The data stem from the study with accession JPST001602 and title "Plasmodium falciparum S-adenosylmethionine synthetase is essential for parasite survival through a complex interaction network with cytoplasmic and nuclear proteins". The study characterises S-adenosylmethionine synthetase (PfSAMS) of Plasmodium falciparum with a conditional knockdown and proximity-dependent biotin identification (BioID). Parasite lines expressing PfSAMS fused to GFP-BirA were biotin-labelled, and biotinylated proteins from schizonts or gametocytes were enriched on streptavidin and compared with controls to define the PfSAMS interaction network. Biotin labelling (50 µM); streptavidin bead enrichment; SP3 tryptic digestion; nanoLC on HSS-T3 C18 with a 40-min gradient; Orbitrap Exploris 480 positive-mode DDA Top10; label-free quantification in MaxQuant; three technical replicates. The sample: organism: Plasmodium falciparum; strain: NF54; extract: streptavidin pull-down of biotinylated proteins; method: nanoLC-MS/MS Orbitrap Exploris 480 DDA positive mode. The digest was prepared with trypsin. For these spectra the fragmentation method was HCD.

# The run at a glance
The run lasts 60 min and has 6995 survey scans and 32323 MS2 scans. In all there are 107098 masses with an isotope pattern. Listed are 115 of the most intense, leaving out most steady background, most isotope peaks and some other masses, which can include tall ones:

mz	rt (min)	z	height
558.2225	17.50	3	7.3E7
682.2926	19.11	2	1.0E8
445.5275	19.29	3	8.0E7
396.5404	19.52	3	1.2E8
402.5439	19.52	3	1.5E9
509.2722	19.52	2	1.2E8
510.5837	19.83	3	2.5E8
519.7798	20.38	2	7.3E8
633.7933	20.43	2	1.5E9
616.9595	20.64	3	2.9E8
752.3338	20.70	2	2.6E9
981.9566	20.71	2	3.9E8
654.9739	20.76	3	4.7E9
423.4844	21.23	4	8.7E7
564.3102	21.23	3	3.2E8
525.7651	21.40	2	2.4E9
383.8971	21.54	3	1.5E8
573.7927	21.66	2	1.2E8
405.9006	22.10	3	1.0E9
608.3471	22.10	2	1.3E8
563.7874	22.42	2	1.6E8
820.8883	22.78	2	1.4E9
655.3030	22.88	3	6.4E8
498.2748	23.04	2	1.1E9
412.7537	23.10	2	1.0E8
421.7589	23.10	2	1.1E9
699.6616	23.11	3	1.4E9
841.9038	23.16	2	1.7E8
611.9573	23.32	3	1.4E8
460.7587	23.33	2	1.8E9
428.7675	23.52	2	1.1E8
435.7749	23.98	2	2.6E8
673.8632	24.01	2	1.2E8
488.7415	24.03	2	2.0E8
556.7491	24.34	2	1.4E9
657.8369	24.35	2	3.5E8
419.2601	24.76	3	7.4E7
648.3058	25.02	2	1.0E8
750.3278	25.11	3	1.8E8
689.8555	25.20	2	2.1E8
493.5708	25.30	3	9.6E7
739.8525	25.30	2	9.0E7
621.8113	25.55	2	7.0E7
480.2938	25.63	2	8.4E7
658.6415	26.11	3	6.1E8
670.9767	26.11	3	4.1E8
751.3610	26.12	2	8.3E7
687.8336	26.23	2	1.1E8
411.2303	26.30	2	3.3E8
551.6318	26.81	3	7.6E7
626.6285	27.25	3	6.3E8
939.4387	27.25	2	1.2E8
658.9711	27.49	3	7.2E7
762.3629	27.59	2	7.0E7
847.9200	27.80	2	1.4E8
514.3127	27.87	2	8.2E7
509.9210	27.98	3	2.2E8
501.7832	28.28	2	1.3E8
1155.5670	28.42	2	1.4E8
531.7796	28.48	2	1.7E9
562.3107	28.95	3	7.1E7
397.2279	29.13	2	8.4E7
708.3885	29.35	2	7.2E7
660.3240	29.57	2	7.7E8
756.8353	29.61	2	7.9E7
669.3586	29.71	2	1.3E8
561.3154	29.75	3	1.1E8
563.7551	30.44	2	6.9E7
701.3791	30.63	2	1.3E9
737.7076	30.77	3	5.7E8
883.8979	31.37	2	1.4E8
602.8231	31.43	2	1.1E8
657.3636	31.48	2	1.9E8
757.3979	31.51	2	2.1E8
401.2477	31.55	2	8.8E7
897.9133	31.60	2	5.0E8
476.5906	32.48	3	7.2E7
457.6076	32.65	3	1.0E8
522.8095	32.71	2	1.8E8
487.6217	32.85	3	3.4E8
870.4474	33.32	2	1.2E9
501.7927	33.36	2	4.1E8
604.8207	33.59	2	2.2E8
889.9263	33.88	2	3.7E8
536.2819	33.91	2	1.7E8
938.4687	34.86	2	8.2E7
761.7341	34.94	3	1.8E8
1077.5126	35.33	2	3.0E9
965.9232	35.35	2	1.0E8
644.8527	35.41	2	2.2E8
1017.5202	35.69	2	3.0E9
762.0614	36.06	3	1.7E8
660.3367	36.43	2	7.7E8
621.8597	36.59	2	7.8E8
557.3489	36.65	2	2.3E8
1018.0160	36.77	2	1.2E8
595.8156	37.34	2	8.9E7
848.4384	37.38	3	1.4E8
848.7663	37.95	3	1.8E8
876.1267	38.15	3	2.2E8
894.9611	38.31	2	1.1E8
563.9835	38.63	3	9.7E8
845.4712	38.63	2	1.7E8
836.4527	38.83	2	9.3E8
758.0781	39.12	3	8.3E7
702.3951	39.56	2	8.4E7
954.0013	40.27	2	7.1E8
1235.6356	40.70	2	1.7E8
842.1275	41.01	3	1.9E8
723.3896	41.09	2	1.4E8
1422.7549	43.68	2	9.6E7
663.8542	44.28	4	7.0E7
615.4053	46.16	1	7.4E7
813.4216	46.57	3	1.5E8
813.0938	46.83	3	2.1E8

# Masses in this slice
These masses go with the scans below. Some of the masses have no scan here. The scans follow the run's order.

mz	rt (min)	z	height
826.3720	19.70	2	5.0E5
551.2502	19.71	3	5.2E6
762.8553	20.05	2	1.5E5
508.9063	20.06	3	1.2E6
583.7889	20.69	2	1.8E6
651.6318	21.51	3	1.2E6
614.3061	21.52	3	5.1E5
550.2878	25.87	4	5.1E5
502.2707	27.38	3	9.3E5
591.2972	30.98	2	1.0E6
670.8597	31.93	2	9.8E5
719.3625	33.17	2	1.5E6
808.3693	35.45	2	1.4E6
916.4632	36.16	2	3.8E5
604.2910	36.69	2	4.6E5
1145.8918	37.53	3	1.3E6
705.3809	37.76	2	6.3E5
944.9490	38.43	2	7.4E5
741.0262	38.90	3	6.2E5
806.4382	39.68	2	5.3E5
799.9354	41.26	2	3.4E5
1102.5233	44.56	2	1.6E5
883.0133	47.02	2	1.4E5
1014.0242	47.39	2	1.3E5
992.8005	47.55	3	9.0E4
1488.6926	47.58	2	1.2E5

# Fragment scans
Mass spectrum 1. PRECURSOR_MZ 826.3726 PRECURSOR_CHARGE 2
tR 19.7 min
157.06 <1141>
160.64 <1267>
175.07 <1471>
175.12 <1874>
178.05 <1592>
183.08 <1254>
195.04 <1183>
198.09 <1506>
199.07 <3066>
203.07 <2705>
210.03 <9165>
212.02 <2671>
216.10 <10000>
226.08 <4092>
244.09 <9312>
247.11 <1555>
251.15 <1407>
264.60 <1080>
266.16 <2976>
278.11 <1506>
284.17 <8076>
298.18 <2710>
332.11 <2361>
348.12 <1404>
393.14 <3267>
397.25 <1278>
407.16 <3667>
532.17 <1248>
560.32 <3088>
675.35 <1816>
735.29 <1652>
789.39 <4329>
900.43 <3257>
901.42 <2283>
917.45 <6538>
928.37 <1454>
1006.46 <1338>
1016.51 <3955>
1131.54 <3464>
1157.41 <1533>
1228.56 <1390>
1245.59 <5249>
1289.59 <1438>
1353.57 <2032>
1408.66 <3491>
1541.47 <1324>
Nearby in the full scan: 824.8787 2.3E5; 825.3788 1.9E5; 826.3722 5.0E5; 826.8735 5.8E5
Annotated peaks:
- 284.17: y2+ +HK
- 397.25: y3+ +I
- 560.32: y4+ +Y
- 675.35: y5+ +D
- 789.39: y6+ +N
- 917.45: y7+ +Q
- 1016.51: y8+ +V
- 1131.54: y9+ +D
- 1245.59: y10+ +N
- 1408.66: y11+ +Y
- 244.09: b2+ +NE
- 407.16: b3+ +Y
- 735.29: b6+ +NDV
- 266.16: y2-H2O+
- 900.43: y7-NH3+
- 1228.56: y10-NH3+
- 226.08: b2-H2O+
- 216.10: a2+
- 278.11: internal YN
- 393.14: internal YND
Peptide matches:
1) NEYNDVQNDYIHK - 0.99

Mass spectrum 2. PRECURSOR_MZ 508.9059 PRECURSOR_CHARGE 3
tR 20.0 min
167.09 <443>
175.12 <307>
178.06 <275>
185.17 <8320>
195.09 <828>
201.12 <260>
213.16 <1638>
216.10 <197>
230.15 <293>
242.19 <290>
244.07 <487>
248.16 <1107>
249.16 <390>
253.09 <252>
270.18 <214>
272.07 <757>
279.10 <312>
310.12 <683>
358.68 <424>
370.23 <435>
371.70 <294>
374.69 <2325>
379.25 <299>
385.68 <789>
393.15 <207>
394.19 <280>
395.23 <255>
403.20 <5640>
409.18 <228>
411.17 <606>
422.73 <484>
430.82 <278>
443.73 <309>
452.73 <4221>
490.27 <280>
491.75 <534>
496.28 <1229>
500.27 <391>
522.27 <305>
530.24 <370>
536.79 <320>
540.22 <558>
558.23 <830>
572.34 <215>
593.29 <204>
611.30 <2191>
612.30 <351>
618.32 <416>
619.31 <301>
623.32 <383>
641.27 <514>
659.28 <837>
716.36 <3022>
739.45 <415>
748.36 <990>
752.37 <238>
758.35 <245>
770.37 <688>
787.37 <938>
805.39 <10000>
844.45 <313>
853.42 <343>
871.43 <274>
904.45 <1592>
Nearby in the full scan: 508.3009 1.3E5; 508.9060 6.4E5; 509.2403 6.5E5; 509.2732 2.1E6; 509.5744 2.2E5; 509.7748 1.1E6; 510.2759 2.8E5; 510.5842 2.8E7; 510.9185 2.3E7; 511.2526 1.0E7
Annotated peaks:
- 175.12: y1+ +R
- 490.27: y4+ +SVE
- 619.31: y5+ +E
- 716.36: y6+ +P
- 358.68: y6++
- 844.45: y7+ +K
- 422.73: y7++
- 536.79: y9++ +DI
- 618.32: y10++ +Y
- 272.07: b2-H2O+
Peptide matches:
1) EC[Carbamidomethyl]YDIKPESVER - 0.90

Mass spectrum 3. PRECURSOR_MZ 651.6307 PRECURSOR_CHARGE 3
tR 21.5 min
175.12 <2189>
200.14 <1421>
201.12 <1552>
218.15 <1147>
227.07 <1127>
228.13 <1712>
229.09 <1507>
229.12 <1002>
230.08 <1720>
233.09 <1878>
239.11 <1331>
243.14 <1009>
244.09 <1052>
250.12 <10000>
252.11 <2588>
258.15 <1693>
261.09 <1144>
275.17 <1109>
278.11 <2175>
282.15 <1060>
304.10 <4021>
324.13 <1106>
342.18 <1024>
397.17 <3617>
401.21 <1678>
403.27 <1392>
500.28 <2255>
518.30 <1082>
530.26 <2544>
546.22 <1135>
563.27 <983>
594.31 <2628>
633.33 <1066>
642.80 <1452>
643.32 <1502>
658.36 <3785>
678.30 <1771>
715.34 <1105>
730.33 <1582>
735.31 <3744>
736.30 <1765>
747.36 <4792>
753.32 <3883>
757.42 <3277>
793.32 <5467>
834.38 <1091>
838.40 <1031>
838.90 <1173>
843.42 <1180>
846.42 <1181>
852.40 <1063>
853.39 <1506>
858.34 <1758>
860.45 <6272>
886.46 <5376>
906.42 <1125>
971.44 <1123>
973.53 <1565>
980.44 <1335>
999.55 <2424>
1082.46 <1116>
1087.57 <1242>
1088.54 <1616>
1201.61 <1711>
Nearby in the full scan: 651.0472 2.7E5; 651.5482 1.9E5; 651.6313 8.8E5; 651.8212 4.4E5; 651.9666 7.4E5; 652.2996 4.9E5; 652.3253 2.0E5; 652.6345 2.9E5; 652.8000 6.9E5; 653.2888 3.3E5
Annotated peaks:
- 275.17: y2+ +QK
- 403.27: y3+ +K
- 518.30: y4+ +D
- 633.33: y5+ +D
- 747.36: y6+ +N
- 860.45: y7+ +I
- 973.53: y8+ +I
- 1087.57: y9+ +N
- 1201.61: y10+ +N
- 838.40: y14++
- 278.11: b2+ +NY
- 258.15: y2-NH3+
- 500.28: y4-H2O+
- 730.33: y6-NH3+
- 843.42: y7-NH3+
- 715.34: y12-NH3++
- 261.09: b2-NH3+
- 250.12: a2+
- 342.18: internal NNI
- 838.90: y14++ 13C
Peptide matches:
1) NYDNNMNNIINDDKQK - 0.99

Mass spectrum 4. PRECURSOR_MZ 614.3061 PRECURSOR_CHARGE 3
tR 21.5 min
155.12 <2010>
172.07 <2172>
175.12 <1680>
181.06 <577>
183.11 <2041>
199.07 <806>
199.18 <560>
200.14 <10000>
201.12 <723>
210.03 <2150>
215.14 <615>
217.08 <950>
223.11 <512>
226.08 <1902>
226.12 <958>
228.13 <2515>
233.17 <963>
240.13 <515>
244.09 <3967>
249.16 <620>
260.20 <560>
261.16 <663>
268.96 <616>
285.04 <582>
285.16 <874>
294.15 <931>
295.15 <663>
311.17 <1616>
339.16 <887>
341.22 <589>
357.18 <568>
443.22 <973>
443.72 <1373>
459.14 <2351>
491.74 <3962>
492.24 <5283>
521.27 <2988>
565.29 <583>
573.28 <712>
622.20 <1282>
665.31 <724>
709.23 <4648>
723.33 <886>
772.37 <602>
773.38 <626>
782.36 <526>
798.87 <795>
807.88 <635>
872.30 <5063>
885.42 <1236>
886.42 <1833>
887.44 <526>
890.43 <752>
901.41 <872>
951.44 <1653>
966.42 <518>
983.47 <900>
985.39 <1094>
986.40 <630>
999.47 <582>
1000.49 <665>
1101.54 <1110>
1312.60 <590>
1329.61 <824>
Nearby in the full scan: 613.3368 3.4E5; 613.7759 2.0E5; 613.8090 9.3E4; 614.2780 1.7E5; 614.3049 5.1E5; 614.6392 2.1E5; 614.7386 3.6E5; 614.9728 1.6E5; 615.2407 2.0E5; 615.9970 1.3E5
Annotated peaks:
- 261.16: y2+ +NK
- 521.27: y4+ +PY
- 772.37: y6+ +NH
- 901.41: y7+ +E
- 1101.54: y9+ +SL
- 1329.61: y11+ +NN
- 665.31: y11++
- 228.13: b2+ +NI
- 285.16: b3+ +G
- 1312.60: y11-NH3+
- 798.87: y14-NH3++
- 723.33: b7-NH3+
- 782.36: b14-NH3++
- 200.14: a2+
- 357.18: internal LEN
Peptide matches:
1) NIGNINNSLENHPYNK - 0.99

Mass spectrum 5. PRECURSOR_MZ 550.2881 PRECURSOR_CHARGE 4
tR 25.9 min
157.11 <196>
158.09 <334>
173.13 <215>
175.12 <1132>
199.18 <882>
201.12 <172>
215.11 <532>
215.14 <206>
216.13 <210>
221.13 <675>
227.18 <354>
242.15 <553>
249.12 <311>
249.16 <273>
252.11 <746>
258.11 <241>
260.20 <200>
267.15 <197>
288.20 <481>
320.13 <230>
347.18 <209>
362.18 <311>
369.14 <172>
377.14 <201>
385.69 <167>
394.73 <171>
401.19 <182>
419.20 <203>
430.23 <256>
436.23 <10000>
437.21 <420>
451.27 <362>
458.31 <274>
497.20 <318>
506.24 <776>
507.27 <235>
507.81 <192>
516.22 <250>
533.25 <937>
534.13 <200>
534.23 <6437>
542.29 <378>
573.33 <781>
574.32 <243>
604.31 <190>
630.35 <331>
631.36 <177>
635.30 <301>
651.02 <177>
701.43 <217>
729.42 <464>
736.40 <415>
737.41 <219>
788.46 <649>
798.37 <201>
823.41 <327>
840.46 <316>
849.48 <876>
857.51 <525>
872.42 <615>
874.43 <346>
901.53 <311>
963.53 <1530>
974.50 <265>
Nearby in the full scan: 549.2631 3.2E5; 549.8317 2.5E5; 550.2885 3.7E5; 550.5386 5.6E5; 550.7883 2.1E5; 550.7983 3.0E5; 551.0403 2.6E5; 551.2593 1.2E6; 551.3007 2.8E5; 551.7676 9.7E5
Annotated peaks:
- 260.20: y2+ +IK
- 573.33: y5+ +PES
- 788.46: y7+ +SK
- 394.73: y7++
- 901.53: y8+ +L
- 451.27: y8++
- 507.81: y9++ +I
- 249.12: b2+ +TF
- 635.30: b5+ +KEE
- 798.37: b6+ +Y
- 221.13: a2+
Peptide matches:
1) TFKEEYEEQILSKPESIK - 0.90
Likely also present: HNLYDLAVR, 2+, precursor 550.80. Ions: y1+ 175.12, b2+ 252.11, y4+ 458.31, y6+ 736.40, y7+ 849.48, y8+ 963.53

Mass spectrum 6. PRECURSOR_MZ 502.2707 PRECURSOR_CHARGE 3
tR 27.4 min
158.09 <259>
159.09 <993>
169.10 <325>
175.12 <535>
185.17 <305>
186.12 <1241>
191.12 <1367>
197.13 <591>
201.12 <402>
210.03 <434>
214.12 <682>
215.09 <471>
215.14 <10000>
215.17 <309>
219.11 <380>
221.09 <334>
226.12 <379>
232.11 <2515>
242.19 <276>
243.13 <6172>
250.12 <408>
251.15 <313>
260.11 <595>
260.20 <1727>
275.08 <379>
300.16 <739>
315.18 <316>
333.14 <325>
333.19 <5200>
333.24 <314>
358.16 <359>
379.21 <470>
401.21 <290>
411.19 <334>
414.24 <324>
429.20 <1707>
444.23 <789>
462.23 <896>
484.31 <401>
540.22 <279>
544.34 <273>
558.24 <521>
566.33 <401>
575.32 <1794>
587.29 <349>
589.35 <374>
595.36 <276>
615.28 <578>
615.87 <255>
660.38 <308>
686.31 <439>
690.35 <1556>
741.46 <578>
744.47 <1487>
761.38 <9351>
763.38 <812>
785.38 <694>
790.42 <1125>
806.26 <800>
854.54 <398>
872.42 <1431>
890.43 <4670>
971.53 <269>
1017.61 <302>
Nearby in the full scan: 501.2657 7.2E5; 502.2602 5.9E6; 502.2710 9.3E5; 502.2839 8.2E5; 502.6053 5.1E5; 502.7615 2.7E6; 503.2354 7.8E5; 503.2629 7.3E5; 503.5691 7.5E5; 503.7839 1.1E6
Annotated peaks:
- 260.20: y2+ +LK
- 741.46: y6+
- 854.54: y7+ +I
- 1017.61: y8+ +Y
- 566.33: y9++ +N
- 615.87: y10++ +V
- 275.08: b2+ +NC[Carbamidomethyl]
- 242.19: y2-H2O+
Peptide matches:
1) NC[Carbamidomethyl]VNYIIRPDLK - 0.90
Likely also present: LEADLEWK, 2+, precursor 502.26. Ions: b2+ 243.13, y2+ 333.19, b4+ 429.20, y3+ 462.23, y4+ 575.32, y5+ 690.35, y6+ 761.38, y7+ 890.43

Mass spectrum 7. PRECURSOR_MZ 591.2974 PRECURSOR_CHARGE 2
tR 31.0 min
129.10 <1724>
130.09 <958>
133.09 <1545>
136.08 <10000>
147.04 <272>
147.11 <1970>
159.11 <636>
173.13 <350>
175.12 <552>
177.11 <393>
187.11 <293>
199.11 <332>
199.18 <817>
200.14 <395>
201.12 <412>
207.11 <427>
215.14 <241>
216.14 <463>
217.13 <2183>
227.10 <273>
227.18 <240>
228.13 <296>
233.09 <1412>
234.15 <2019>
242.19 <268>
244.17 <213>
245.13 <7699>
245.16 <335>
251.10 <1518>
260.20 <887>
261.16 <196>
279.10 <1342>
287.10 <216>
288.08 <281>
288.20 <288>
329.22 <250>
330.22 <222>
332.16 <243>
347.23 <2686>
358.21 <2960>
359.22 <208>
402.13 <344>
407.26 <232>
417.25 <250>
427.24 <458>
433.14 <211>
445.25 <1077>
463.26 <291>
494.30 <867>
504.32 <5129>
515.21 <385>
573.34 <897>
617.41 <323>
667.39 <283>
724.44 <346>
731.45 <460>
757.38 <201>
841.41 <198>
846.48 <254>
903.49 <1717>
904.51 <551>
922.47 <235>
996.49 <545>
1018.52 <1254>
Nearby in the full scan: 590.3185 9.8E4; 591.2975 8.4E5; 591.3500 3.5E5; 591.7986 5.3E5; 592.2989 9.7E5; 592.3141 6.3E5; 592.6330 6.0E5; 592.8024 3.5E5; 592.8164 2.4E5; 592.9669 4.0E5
Annotated peaks:
- 147.11: y1+ +K
- 260.20: y2+ +I
- 407.26: y3+ +F
- 504.32: y4+ +P
- 617.41: y5+ +I
- 731.45: y6+ +N
- 846.48: y7+ +D
- 903.49: y8+ +G
- 1018.52: y9+ +D
- 279.10: b2+ +YD
- 129.10: y1-H2O+
- 130.09: y1-NH3+
- 242.19: y2-H2O+
- 251.10: a2+
- 200.14: internal NI-CO
- 217.13: internal PF-CO
- 228.13: internal NI
- 245.13: internal PF
- 261.16: internal FI
- 287.10: internal GDN
- 288.08: internal DGD
- 358.21: internal IPF
- 402.13: internal DGDN
- 136.08: immonium Y
Peptide matches:
1) YDGDNIPFIK - 0.99

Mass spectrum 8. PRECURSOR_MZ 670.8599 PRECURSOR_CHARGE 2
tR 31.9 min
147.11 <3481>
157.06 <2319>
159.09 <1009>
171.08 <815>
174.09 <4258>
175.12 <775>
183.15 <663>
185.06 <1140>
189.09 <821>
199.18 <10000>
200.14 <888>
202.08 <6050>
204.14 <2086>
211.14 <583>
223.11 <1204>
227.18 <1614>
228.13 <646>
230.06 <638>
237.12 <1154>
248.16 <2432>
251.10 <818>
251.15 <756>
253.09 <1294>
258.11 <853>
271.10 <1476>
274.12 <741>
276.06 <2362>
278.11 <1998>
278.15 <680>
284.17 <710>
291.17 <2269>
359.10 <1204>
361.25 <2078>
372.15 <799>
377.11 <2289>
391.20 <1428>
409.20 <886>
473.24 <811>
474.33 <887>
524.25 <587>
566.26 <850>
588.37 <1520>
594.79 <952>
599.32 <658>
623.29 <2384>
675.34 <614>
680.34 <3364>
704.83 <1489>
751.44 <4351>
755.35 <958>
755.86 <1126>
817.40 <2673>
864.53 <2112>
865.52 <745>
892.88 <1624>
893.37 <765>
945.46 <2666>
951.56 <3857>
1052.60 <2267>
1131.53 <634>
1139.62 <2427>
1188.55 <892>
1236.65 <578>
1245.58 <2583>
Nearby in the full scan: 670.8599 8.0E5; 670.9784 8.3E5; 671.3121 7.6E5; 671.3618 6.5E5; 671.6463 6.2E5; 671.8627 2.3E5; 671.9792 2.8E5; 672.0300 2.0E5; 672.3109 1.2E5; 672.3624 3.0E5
Annotated peaks:
- 147.11: y1+ +K
- 248.16: y2+ +T
- 361.25: y3+ +L
- 474.33: y4+ +I
- 588.37: y5+ +N
- 751.44: y6+ +Y
- 864.53: y7+ +L
- 951.56: y8+ +S
- 1052.60: y9+ +T
- 1139.62: y10+ +S
- 202.08: b2+ +NS
- 185.06: b2-NH3+
- 271.10: b3-H2O+
- 372.15: b4-H2O+
- 174.09: a2+
- 391.20: internal LYN
Peptide matches:
1) NSSTSLYNILTK - 0.99
Likely also present: IIC[Carbamidomethyl]DTYGGWGAHGGGAFSGK, 3+, precursor 670.98. Ions: y2+ 204.14, b2+ 227.18, y3+ 291.17, y8+ 680.34, y9+ 817.40, y11+ 945.46, y12+ 1131.53, y13+ 1188.55, y14+ 1245.58

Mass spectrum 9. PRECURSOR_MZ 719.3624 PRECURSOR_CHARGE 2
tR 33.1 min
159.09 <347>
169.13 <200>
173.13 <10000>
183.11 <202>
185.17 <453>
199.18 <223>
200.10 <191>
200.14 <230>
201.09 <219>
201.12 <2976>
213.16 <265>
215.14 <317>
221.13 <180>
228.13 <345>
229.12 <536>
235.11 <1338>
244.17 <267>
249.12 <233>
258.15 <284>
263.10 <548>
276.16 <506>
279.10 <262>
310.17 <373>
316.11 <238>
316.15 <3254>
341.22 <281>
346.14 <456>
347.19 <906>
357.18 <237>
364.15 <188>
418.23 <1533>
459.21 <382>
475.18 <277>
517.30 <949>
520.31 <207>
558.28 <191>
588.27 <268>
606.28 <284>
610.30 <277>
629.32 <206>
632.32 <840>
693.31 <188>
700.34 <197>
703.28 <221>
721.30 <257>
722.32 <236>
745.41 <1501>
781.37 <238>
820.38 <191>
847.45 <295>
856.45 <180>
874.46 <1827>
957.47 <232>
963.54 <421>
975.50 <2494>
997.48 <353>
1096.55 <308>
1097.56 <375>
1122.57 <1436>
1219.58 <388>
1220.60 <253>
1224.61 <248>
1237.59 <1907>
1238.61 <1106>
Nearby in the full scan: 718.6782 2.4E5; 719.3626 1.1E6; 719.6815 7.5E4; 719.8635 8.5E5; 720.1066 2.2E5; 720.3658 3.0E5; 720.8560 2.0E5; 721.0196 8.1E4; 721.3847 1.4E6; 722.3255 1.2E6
Annotated peaks:
- 276.16: y2+ +EK
- 347.19: y3+ +A
- 418.23: y4+ +A
- 517.30: y5+ +V
- 632.32: y6+ +D
- 745.41: y7+ +L
- 874.46: y8+ +E
- 975.50: y9+ +T
- 1122.57: y10+ +F
- 1237.59: y11+ +D
- 201.12: b2+ +SL
- 316.15: b3+ +D
- 693.31: b6+ +FTE
- 258.15: y2-H2O+
- 856.45: y8-H2O+
- 1219.58: y11-H2O+
- 610.30: y11-H2O++
- 183.11: b2-H2O+
- 173.13: a2+
- 201.09: internal AE
- 221.13: internal FT-CO
- 229.12: internal LD
- 235.11: internal DF-CO
- 249.12: internal FT
- 263.10: internal DF
- 346.14: internal DFT-H2O
- 357.18: internal DVAA
- 364.15: internal DFT
Peptide matches:
1) SLDFTELDVAAEK - 0.99

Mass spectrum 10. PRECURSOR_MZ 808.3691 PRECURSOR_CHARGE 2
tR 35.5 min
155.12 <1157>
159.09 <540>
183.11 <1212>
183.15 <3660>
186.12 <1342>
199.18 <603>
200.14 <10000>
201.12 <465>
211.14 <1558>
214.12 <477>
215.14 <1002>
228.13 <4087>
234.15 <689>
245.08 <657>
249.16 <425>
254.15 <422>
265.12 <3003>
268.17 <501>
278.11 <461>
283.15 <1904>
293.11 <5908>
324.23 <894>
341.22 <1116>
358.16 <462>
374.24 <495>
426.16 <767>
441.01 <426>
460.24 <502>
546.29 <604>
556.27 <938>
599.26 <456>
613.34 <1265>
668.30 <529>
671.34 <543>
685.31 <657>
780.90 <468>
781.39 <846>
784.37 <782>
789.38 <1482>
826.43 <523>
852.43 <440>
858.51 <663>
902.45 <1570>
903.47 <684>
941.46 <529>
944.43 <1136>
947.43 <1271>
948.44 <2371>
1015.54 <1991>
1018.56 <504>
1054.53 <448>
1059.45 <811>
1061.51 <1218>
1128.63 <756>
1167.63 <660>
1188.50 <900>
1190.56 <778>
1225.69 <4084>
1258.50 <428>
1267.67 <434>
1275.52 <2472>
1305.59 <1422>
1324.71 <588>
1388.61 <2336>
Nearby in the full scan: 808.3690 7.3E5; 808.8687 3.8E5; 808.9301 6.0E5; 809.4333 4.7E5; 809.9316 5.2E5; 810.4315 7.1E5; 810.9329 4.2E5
Annotated peaks:
- 556.27: y4+
- 1059.45: y8+
- 1188.50: y9+ +E
- 1275.52: y10+ +S
- 1388.61: y11+ +L
- 228.13: b2+ +NI
- 341.22: b3+ +L
- 668.30: y5-NH3+
- 1258.50: y10-NH3+
- 200.14: a2+
Peptide matches:
1) NILSEDMQEDFFK - 0.99

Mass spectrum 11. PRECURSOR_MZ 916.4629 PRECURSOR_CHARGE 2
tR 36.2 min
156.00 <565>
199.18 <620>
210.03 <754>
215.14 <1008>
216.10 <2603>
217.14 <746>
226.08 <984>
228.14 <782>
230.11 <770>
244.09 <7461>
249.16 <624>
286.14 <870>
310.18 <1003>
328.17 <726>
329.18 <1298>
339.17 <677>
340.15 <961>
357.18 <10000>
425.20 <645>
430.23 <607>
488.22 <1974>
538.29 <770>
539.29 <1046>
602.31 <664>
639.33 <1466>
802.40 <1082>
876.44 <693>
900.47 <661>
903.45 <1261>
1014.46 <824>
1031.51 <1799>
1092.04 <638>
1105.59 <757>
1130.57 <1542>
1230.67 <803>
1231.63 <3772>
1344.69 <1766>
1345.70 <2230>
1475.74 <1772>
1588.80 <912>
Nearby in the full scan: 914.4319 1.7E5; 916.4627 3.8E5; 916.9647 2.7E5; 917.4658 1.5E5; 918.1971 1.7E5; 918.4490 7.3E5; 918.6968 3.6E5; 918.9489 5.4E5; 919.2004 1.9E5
Annotated peaks:
- 310.18: y2+ +YK
- 425.20: y3+ +D
- 538.29: y4+ +L
- 639.33: y5+ +T
- 802.40: y6+ +Y
- 903.45: y7+ +T
- 1031.51: y8+ +Q
- 1130.57: y9+ +V
- 1231.63: y10+ +T
- 1475.74: y12+ +MI
- 244.09: b2+ +NE
- 357.18: b3+ +L
- 488.22: b4+ +M
- 226.08: b2-H2O+
- 339.17: b3-H2O+
- 340.15: b3-NH3+
- 216.10: a2+
- 329.18: a3+
- 215.14: internal IT
- 228.14: internal VQ
- 230.11: internal QT
- 430.23: internal TVQT
Peptide matches:
1) NELMITVQTYTLDYK - 0.99

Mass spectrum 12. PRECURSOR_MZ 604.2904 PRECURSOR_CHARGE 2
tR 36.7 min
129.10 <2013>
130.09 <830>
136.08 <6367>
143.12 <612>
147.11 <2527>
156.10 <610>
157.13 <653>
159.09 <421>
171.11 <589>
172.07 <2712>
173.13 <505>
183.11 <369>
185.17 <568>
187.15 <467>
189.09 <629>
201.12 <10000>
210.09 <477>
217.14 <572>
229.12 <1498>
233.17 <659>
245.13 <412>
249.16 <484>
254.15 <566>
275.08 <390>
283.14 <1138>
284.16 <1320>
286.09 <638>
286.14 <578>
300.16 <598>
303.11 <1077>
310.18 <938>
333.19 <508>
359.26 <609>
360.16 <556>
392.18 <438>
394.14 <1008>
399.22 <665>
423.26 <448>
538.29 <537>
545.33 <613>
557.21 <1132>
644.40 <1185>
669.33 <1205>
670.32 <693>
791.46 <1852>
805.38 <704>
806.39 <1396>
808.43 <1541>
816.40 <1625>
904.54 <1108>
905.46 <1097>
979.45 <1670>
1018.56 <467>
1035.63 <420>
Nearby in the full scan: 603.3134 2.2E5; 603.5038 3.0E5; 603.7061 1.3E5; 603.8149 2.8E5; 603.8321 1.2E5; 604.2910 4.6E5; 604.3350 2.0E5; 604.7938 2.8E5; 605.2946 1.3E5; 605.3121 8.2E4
Annotated peaks:
- 147.11: y1+ +K
- 310.18: y2+ +Y
- 423.26: y3+ +I
- 538.29: y4+ +D
- 669.33: y5+ +M
- 816.40: y6+ +F
- 979.45: y7+ +Y
- 229.12: b2+ +DI
- 392.18: b3+ +Y
- 129.10: y1-H2O+
- 130.09: y1-NH3+
- 201.12: a2+
- 394.14: internal FMD
- 557.21: internal YFMD
- 136.08: immonium Y
Peptide matches:
1) DIYFMDIYK - 0.99

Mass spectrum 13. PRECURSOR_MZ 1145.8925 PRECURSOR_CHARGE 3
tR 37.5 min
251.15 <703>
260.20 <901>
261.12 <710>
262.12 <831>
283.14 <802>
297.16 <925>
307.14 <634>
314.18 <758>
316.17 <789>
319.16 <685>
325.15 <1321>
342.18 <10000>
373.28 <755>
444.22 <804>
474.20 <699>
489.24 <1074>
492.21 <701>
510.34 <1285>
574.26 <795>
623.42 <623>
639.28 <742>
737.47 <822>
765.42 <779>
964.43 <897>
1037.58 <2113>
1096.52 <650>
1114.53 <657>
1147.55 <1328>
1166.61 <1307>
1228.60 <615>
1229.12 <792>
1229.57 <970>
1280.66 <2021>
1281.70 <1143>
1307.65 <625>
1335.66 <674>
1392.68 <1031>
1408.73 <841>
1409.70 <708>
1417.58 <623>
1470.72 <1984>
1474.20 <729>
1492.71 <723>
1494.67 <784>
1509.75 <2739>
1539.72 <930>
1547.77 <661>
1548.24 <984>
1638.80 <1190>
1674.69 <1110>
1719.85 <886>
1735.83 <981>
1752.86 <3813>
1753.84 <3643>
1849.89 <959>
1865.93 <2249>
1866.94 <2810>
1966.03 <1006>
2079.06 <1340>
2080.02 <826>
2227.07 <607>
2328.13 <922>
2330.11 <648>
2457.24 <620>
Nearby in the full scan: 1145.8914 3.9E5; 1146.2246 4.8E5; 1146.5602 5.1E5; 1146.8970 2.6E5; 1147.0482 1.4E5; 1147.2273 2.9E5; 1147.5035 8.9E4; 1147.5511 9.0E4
Annotated peaks:
- 260.20: y2+ +IK
- 373.28: y3+ +I
- 510.34: y4+ +H
- 623.42: y5+ +L
- 737.47: y6+ +N
- 1037.58: y9+ +GNE
- 1166.61: y10+ +E
- 1280.66: y11+ +N
- 1408.73: y12+ +Q
- 1509.75: y13+ +T
- 1638.80: y14+ +E
- 1752.86: y15+ +N
- 1865.93: y16+ +I
- 2079.06: y18+ +NV
- 1228.60: y21++ +ETF
- 1392.68: y24++ +DNV
- 1474.20: y25++ +Y
- 1547.77: y26++ +F
- 342.18: b3+ +NNI
- 489.24: b4+ +F
- 1492.71: y13-NH3+
- 1735.83: y15-NH3+
- 325.15: b3-NH3+
- 314.18: a3+
- 251.15: internal LH
- 262.12: internal FN
- 1866.94: y16+ 13C
Peptide matches:
1) NNIFYDNVETFNVINETQNEGNENLHIIK - 0.99

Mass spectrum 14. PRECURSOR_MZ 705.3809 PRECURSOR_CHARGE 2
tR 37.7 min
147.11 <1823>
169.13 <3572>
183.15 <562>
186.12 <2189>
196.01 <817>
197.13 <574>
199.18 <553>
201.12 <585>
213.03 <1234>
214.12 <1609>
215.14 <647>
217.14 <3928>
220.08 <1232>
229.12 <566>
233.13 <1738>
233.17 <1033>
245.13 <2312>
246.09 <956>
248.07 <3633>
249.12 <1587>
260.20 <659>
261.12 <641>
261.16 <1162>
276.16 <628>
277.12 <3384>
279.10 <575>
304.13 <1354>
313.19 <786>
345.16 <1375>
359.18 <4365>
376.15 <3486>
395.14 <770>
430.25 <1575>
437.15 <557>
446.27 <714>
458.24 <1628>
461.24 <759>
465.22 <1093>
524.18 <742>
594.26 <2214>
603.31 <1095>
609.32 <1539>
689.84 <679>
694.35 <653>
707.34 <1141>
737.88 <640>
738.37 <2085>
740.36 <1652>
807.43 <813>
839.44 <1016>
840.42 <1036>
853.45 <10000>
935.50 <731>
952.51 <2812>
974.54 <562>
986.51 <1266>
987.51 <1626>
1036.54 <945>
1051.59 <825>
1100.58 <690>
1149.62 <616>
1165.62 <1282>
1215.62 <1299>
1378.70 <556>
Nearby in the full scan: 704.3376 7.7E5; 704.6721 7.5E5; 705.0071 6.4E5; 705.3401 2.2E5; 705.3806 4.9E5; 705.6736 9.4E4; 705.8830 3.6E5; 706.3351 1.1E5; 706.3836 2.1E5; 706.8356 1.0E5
Annotated peaks:
- 147.11: y1+ +K
- 260.20: y2+ +L
- 446.27: y4+ +GE
- 609.32: y5+ +Y
- 853.45: y7+ +PF
- 952.51: y8+ +V
- 1051.59: y9+ +V
- 1165.62: y10+ +N
- 245.13: b2+ +LM
- 359.18: b3+ +N
- 458.24: b4+ +V
- 217.14: a2+
- 430.25: a4+
- 313.19: internal NVV
- 345.16: internal MNV
- 594.26: internal PFYGE
- 707.34: internal PFYGEL
Peptide matches:
1) LMNVVPFYGELK - 0.99
Likely also present: SC[Carbamidomethyl]FEIPYDIFVHNNVEK, 3+, precursor 704.34. Ions: b2+ 248.07, y2+ 276.16, b3+ 395.14, b4+ 524.18, y5+ 603.31, y7+ 839.44

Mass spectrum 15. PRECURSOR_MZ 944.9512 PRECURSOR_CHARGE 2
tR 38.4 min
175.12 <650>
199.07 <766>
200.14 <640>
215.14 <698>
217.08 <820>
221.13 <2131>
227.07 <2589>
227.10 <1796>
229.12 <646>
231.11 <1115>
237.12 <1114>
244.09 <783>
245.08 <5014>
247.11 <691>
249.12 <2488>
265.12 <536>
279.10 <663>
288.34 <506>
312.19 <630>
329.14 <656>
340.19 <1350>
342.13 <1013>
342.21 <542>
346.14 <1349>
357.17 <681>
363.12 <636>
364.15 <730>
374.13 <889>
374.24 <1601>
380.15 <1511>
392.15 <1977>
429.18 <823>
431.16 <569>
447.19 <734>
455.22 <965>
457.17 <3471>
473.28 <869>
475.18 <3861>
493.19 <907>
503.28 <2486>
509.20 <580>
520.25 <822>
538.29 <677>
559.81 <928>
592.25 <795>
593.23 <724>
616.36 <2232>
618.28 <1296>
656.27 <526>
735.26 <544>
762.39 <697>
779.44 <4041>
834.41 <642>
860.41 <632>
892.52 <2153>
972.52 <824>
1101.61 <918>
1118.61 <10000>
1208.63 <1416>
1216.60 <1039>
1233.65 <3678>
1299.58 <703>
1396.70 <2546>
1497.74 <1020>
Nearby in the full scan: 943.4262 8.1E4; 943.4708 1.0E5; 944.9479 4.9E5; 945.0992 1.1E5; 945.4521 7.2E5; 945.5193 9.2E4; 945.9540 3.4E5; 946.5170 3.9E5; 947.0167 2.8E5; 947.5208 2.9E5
Annotated peaks:
- 374.24: y3+ +NLK
- 503.28: y4+ +E
- 616.36: y5+ +I
- 779.44: y6+ +Y
- 892.52: y7+ +I
- 1118.61: y9+ +PE
- 559.81: y9++
- 1233.65: y10+ +D
- 1396.70: y11+ +Y
- 1497.74: y12+ +T
- 245.08: b2+ +ED
- 392.15: b3+ +F
- 493.19: b4+ +T
- 656.27: b5+ +Y
- 762.39: y6-NH3+
- 1216.60: y10-NH3+
- 227.07: b2-H2O+
- 374.13: b3-H2O+
- 475.18: b4-H2O+
- 217.08: a2+
- 364.15: a3+
- 221.13: internal FT-CO
- 227.10: internal PE
- 231.11: internal FT-H2O
- 237.12: internal TY-CO
- 244.09: internal EN
- 247.11: internal TY-H2O
- 249.12: internal FT
- 265.12: internal TY
- 279.10: internal YD
- 340.19: internal PEI
- 342.13: internal DPE
- 380.15: internal TYD
- 455.22: internal DPEI
Peptide matches:
1) EDFTYDPEIYIENLK - 0.99

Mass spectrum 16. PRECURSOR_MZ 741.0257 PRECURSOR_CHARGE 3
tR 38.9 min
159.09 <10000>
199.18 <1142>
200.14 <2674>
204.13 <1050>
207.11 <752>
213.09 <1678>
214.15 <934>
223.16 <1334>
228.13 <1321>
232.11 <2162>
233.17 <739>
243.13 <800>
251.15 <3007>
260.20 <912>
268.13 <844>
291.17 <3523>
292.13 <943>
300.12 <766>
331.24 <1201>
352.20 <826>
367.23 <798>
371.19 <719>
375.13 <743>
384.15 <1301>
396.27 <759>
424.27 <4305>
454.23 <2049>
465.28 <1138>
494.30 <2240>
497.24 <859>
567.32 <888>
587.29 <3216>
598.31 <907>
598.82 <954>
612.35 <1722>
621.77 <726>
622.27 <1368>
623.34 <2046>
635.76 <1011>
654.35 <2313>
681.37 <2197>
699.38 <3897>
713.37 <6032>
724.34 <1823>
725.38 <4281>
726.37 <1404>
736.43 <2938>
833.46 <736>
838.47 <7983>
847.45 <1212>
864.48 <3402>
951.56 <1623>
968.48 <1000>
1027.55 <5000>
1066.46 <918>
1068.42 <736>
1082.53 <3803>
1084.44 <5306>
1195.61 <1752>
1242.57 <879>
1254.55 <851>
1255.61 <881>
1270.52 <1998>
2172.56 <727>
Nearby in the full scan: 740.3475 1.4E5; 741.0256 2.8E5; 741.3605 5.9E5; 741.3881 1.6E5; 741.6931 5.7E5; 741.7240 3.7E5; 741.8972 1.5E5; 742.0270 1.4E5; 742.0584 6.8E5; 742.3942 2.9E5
Annotated peaks:
- 204.13: y2+ +GK
- 291.17: y3+ +S
- 454.23: y4+ +Y
- 567.32: y5+ +L
- 654.35: y6+ +S
- 725.38: y7+ +A
- 838.47: y8+ +L
- 951.56: y9+ +I
- 375.13: b3+ +C[Carbamidomethyl]VD
- 1084.44: b9+
- 1270.52: b10+ +W
- 635.76: b10++
- 232.11: a2+
- 159.09: immonium W
Peptide matches:
1) C[Carbamidomethyl]VDIHESENWILASLYSGK - 0.99
Likely also present: HLTIFSPDGNLYQIEYAIK, 3+, precursor 741.39. Ions: b2+ 251.15, y2+ 260.20, y3+ 331.24, b3+ 352.20, b4+ 465.28, y4+ 494.30, b5+ 612.35, y5+ 623.34, b6+ 699.38, y6+ 736.43, y7+ 864.48, b9+ 968.48, y8+ 1027.55, b10+ 1082.53, b11+ 1195.61

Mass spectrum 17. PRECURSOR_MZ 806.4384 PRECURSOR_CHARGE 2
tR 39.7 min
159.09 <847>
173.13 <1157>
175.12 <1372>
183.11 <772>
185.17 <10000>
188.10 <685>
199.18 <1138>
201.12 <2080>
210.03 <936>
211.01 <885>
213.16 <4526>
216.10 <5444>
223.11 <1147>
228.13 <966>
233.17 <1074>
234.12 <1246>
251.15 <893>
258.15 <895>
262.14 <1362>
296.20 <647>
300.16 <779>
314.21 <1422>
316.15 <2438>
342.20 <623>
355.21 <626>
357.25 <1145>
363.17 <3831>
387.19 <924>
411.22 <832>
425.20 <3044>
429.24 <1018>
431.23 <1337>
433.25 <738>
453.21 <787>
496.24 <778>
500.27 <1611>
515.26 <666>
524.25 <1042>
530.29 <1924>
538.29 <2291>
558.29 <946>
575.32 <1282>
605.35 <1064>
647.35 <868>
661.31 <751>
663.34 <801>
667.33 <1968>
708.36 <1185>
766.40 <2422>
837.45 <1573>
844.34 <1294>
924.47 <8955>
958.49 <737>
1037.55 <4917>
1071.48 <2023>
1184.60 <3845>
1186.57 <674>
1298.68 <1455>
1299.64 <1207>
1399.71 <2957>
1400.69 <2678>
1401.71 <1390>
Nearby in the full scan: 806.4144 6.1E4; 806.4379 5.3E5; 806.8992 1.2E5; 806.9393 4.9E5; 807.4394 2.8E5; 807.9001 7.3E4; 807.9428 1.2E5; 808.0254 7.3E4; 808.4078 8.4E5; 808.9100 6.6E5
Annotated peaks:
- 262.14: y2+ +DK
- 425.20: y3+ +Y
- 538.29: y4+ +L
- 667.33: y5+ +E
- 766.40: y6+ +V
- 837.45: y7+ +A
- 924.47: y8+ +S
- 1037.55: y9+ +I
- 1184.60: y10+ +F
- 1298.68: y11+ +N
- 1399.71: y12+ +T
- 213.16: b2+ +LV
- 314.21: b3+ +T
- 575.32: b5+ +NF
- 296.20: b3-H2O+
- 411.22: b4-NH3+
- 558.29: b5-NH3+
- 185.17: a2+
- 173.13: internal VT-CO
- 183.11: internal VT-H2O
- 188.10: internal TN-CO
- 201.12: internal VT
- 216.10: internal TN
- 258.15: internal SAV
- 300.16: internal AVE
- 342.20: internal VEL
- 363.17: internal TNF
- 387.19: internal SAVE
Peptide matches:
1) LVTNFISAVELYDK - 0.99

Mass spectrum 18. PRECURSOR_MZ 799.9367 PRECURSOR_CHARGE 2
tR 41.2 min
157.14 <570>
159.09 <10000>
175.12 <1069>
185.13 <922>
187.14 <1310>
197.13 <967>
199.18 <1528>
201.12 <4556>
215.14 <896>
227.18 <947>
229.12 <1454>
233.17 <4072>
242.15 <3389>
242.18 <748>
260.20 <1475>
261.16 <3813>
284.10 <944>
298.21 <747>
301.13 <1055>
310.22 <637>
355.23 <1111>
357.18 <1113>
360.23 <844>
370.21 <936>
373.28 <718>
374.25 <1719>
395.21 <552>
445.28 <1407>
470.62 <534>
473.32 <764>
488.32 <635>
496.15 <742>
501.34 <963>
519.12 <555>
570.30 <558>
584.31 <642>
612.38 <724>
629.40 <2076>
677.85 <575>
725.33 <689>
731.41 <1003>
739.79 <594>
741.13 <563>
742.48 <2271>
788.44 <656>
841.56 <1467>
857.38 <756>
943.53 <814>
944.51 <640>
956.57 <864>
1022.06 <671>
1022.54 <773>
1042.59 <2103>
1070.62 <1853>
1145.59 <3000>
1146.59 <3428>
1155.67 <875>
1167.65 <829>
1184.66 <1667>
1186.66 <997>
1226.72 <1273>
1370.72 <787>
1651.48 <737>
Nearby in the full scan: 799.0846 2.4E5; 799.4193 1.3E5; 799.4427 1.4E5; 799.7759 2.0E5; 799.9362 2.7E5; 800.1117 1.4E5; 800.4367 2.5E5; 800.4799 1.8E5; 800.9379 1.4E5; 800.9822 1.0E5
Annotated peaks:
- 260.20: y2+ +IK
- 373.28: y3+ +I
- 501.34: y4+ +Q
- 629.40: y5+ +Q
- 742.48: y6+ +I
- 841.56: y7+ +V
- 956.57: y8+ +D
- 1070.62: y9+ +N
- 1184.66: y10+ +N
- 1370.72: y11+ +W
- 229.12: b2+ +DI
- 857.38: b7+
- 612.38: y5-NH3+
- 1167.65: y10-NH3+
- 584.31: y10-NH3++
- 201.12: a2+
- 355.23: internal QII
- 370.21: internal IQQ
- 159.09: immonium W
Peptide matches:
1) DIWNNDVIQQIIK - 0.99

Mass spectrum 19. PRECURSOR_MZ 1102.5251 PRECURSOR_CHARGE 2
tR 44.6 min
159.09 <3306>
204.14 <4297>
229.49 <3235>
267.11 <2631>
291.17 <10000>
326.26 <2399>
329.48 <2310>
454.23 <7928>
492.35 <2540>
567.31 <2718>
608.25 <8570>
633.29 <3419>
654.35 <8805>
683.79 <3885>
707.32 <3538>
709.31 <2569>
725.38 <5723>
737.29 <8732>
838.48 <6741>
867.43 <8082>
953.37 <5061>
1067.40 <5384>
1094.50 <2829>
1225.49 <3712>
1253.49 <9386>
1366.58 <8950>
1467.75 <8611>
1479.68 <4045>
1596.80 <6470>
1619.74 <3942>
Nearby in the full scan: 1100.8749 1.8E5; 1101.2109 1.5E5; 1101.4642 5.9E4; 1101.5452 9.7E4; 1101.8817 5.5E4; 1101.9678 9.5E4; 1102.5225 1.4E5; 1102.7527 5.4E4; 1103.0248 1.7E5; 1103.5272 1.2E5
Compared with scan 16, the neutral mass is about 17.02 Da lighter. Shared peaks include that scan's y2+, y3+, y4+, y5+, y6+, y7+ and y8+. Shifted by that mass: that scan's b9+ to 1067.40, b10+ to 1253.49.
Annotated peaks:
- 204.14: y2+ +GK
- 291.17: y3+ +S
- 454.23: y4+ +Y
- 567.31: y5+ +L
- 654.35: y6+ +S
- 725.38: y7+ +A
- 838.48: y8+ +L
- 1467.75: y13+
- 1596.80: y14+ +E
- 867.43: y15++ +H
- 608.25: b5+
- 737.29: b6+ +E
- 953.37: b8+ +SE
- 1067.40: b9+ +N
- 1253.49: b10+ +W
- 1366.58: b11+ +I
- 683.79: b11++
- 1479.68: b12+ +L
- 1619.74: b14-H2O+
- 1225.49: a10+
- 267.11: internal HE
- 159.09: immonium W
Peptide matches:
1) C[Pyro-carbamidomethyl]VDIHESENWILASLYSGK - 0.70

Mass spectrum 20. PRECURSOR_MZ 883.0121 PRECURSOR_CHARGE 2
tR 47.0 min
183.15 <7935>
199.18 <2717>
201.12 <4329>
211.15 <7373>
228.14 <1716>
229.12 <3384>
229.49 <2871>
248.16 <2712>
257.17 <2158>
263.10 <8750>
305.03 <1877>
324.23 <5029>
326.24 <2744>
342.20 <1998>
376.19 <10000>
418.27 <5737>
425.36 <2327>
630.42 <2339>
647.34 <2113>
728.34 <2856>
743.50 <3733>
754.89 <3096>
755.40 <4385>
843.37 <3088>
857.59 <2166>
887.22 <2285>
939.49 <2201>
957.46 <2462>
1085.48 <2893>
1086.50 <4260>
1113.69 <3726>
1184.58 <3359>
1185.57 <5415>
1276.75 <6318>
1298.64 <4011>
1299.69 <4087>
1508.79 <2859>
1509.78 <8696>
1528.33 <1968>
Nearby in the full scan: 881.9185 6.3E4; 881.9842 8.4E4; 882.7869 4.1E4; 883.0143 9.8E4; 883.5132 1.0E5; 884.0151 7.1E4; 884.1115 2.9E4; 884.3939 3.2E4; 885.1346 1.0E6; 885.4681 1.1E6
Annotated peaks:
- 248.16: y2+ +TK
- 418.27: y4+ +GI
- 630.42: y6+ +LV
- 743.50: y7+ +I
- 1113.69: y10+ +EQI
- 1276.75: y11+ +Y
- 263.10: b2+ +FD
- 376.19: b3+ +L
Peptide matches:
1) FDLLYEQIILVGITK - 0.99

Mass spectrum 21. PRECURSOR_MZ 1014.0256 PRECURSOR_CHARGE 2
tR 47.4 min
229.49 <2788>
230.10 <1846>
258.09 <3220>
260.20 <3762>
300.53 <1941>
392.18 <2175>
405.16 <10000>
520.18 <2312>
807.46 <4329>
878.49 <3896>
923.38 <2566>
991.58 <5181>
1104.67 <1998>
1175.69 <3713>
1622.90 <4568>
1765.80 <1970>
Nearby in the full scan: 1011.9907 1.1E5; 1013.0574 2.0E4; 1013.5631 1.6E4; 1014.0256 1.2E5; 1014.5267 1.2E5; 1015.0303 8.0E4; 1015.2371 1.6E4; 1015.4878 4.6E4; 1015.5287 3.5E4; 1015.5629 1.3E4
Annotated peaks:
- 260.20: y2+ +IK
- 807.46: y7+
- 878.49: y8+ +A
- 991.58: y9+ +L
- 1104.67: y10+ +I
- 1175.69: y11+ +A
- 1622.90: y15+
- 258.09: b2+ +C[Carbamidomethyl]P
- 405.16: b3+ +F
- 520.18: b4+ +N[Deamidated]
- 923.38: b8+
- 230.10: a2+
- 392.18: internal VYE
Peptide matches:
1) C[Carbamidomethyl]PFN[Deamidated]GQFAILAGVYEVIK - 0.98

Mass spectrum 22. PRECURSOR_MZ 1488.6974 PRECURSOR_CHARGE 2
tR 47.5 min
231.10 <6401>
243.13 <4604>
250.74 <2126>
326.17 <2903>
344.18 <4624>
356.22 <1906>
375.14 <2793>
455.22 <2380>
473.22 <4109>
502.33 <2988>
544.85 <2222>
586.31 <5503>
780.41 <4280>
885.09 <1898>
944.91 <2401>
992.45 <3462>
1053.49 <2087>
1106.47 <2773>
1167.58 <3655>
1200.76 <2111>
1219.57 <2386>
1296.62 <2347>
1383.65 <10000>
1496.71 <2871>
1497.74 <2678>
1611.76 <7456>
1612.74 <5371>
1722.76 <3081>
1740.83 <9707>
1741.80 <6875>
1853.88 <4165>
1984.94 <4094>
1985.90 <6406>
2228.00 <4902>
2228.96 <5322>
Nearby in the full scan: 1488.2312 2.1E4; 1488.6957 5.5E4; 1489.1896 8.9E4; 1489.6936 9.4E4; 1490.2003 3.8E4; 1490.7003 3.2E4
Annotated peaks:
- 502.33: y4+
- 780.41: y6+ +YD
- 1167.58: y9+ +NC[Carbamidomethyl]I
- 1296.62: y10+ +E
- 1383.65: y11+ +S
- 1496.71: y12+ +I
- 1611.76: y13+ +D
- 1740.83: y14+ +E
- 1853.88: y15+ +I
- 1984.94: y16+ +M
- 2228.00: y18+ +NE
- 231.10: b2+ +TE
- 344.18: b3+ +L
- 473.22: b4+ +E
- 586.31: b5+ +L
- 992.45: b8+ +YNE
- 1722.76: y14-H2O+
- 326.17: b3-H2O+
- 455.22: b4-H2O+
- 1106.47: b9-NH3+
- 1219.57: b10-NH3+
- 243.13: internal EL
Peptide matches:
1) TELELYNEMIEDISENC[Carbamidomethyl]IYDELIK - 0.99

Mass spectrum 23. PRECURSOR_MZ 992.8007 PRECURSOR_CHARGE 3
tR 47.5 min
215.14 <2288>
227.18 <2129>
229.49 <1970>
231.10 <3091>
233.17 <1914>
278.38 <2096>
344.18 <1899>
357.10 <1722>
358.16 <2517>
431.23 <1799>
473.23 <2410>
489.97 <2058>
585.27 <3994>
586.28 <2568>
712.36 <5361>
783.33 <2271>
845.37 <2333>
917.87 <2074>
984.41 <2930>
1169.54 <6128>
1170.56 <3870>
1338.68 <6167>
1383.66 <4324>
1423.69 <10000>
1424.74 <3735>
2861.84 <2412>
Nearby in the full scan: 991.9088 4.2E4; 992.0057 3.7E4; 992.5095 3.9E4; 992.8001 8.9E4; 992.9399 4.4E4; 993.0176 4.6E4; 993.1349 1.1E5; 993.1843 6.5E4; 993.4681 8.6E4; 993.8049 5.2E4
Same neutral mass as scan 22, at another charge and at about the same time. The peaks in common include scan 22's b2+, b3+, b4+ and y11+.
Annotated peaks:
- 1383.66: y11+
- 231.10: b2+ +TE
- 344.18: b3+ +L
- 473.23: b4+ +E
Peptide matches:
1) TELELYNEMIEDISENC[Carbamidomethyl]IYDELIK - 0.60

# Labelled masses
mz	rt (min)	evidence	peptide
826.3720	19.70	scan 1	NEYNDVQNDYIHK
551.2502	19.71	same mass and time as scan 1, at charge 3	NEYNDVQNDYIHK
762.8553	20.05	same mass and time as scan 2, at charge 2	EC[Carbamidomethyl]YDIKPESVER
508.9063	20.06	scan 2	EC[Carbamidomethyl]YDIKPESVER
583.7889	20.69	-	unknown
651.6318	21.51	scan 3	NYDNNMNNIINDDKQK
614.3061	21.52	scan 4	NIGNINNSLENHPYNK
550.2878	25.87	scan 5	TFKEEYEEQILSKPESIK
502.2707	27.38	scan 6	NC[Carbamidomethyl]VNYIIRPDLK
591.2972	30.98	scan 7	YDGDNIPFIK
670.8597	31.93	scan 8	NSSTSLYNILTK
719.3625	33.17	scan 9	SLDFTELDVAAEK
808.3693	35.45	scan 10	NILSEDMQEDFFK
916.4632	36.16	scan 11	NELMITVQTYTLDYK
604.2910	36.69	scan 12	DIYFMDIYK
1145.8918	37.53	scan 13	NNIFYDNVETFNVINETQNEGNENLHIIK
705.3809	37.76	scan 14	LMNVVPFYGELK
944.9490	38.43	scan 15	EDFTYDPEIYIENLK
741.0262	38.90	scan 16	C[Carbamidomethyl]VDIHESENWILASLYSGK
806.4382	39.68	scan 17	LVTNFISAVELYDK
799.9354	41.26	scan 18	DIWNNDVIQQIIK
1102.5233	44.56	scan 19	C[Pyro-carbamidomethyl]VDIHESENWILASLYSGK (uncertain)
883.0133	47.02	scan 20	FDLLYEQIILVGITK
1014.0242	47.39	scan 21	C[Carbamidomethyl]PFN[Deamidated]GQFAILAGVYEVIK
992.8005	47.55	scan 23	TELELYNEMIEDISENC[Carbamidomethyl]IYDELIK (uncertain)
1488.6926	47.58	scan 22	TELELYNEMIEDISENC[Carbamidomethyl]IYDELIK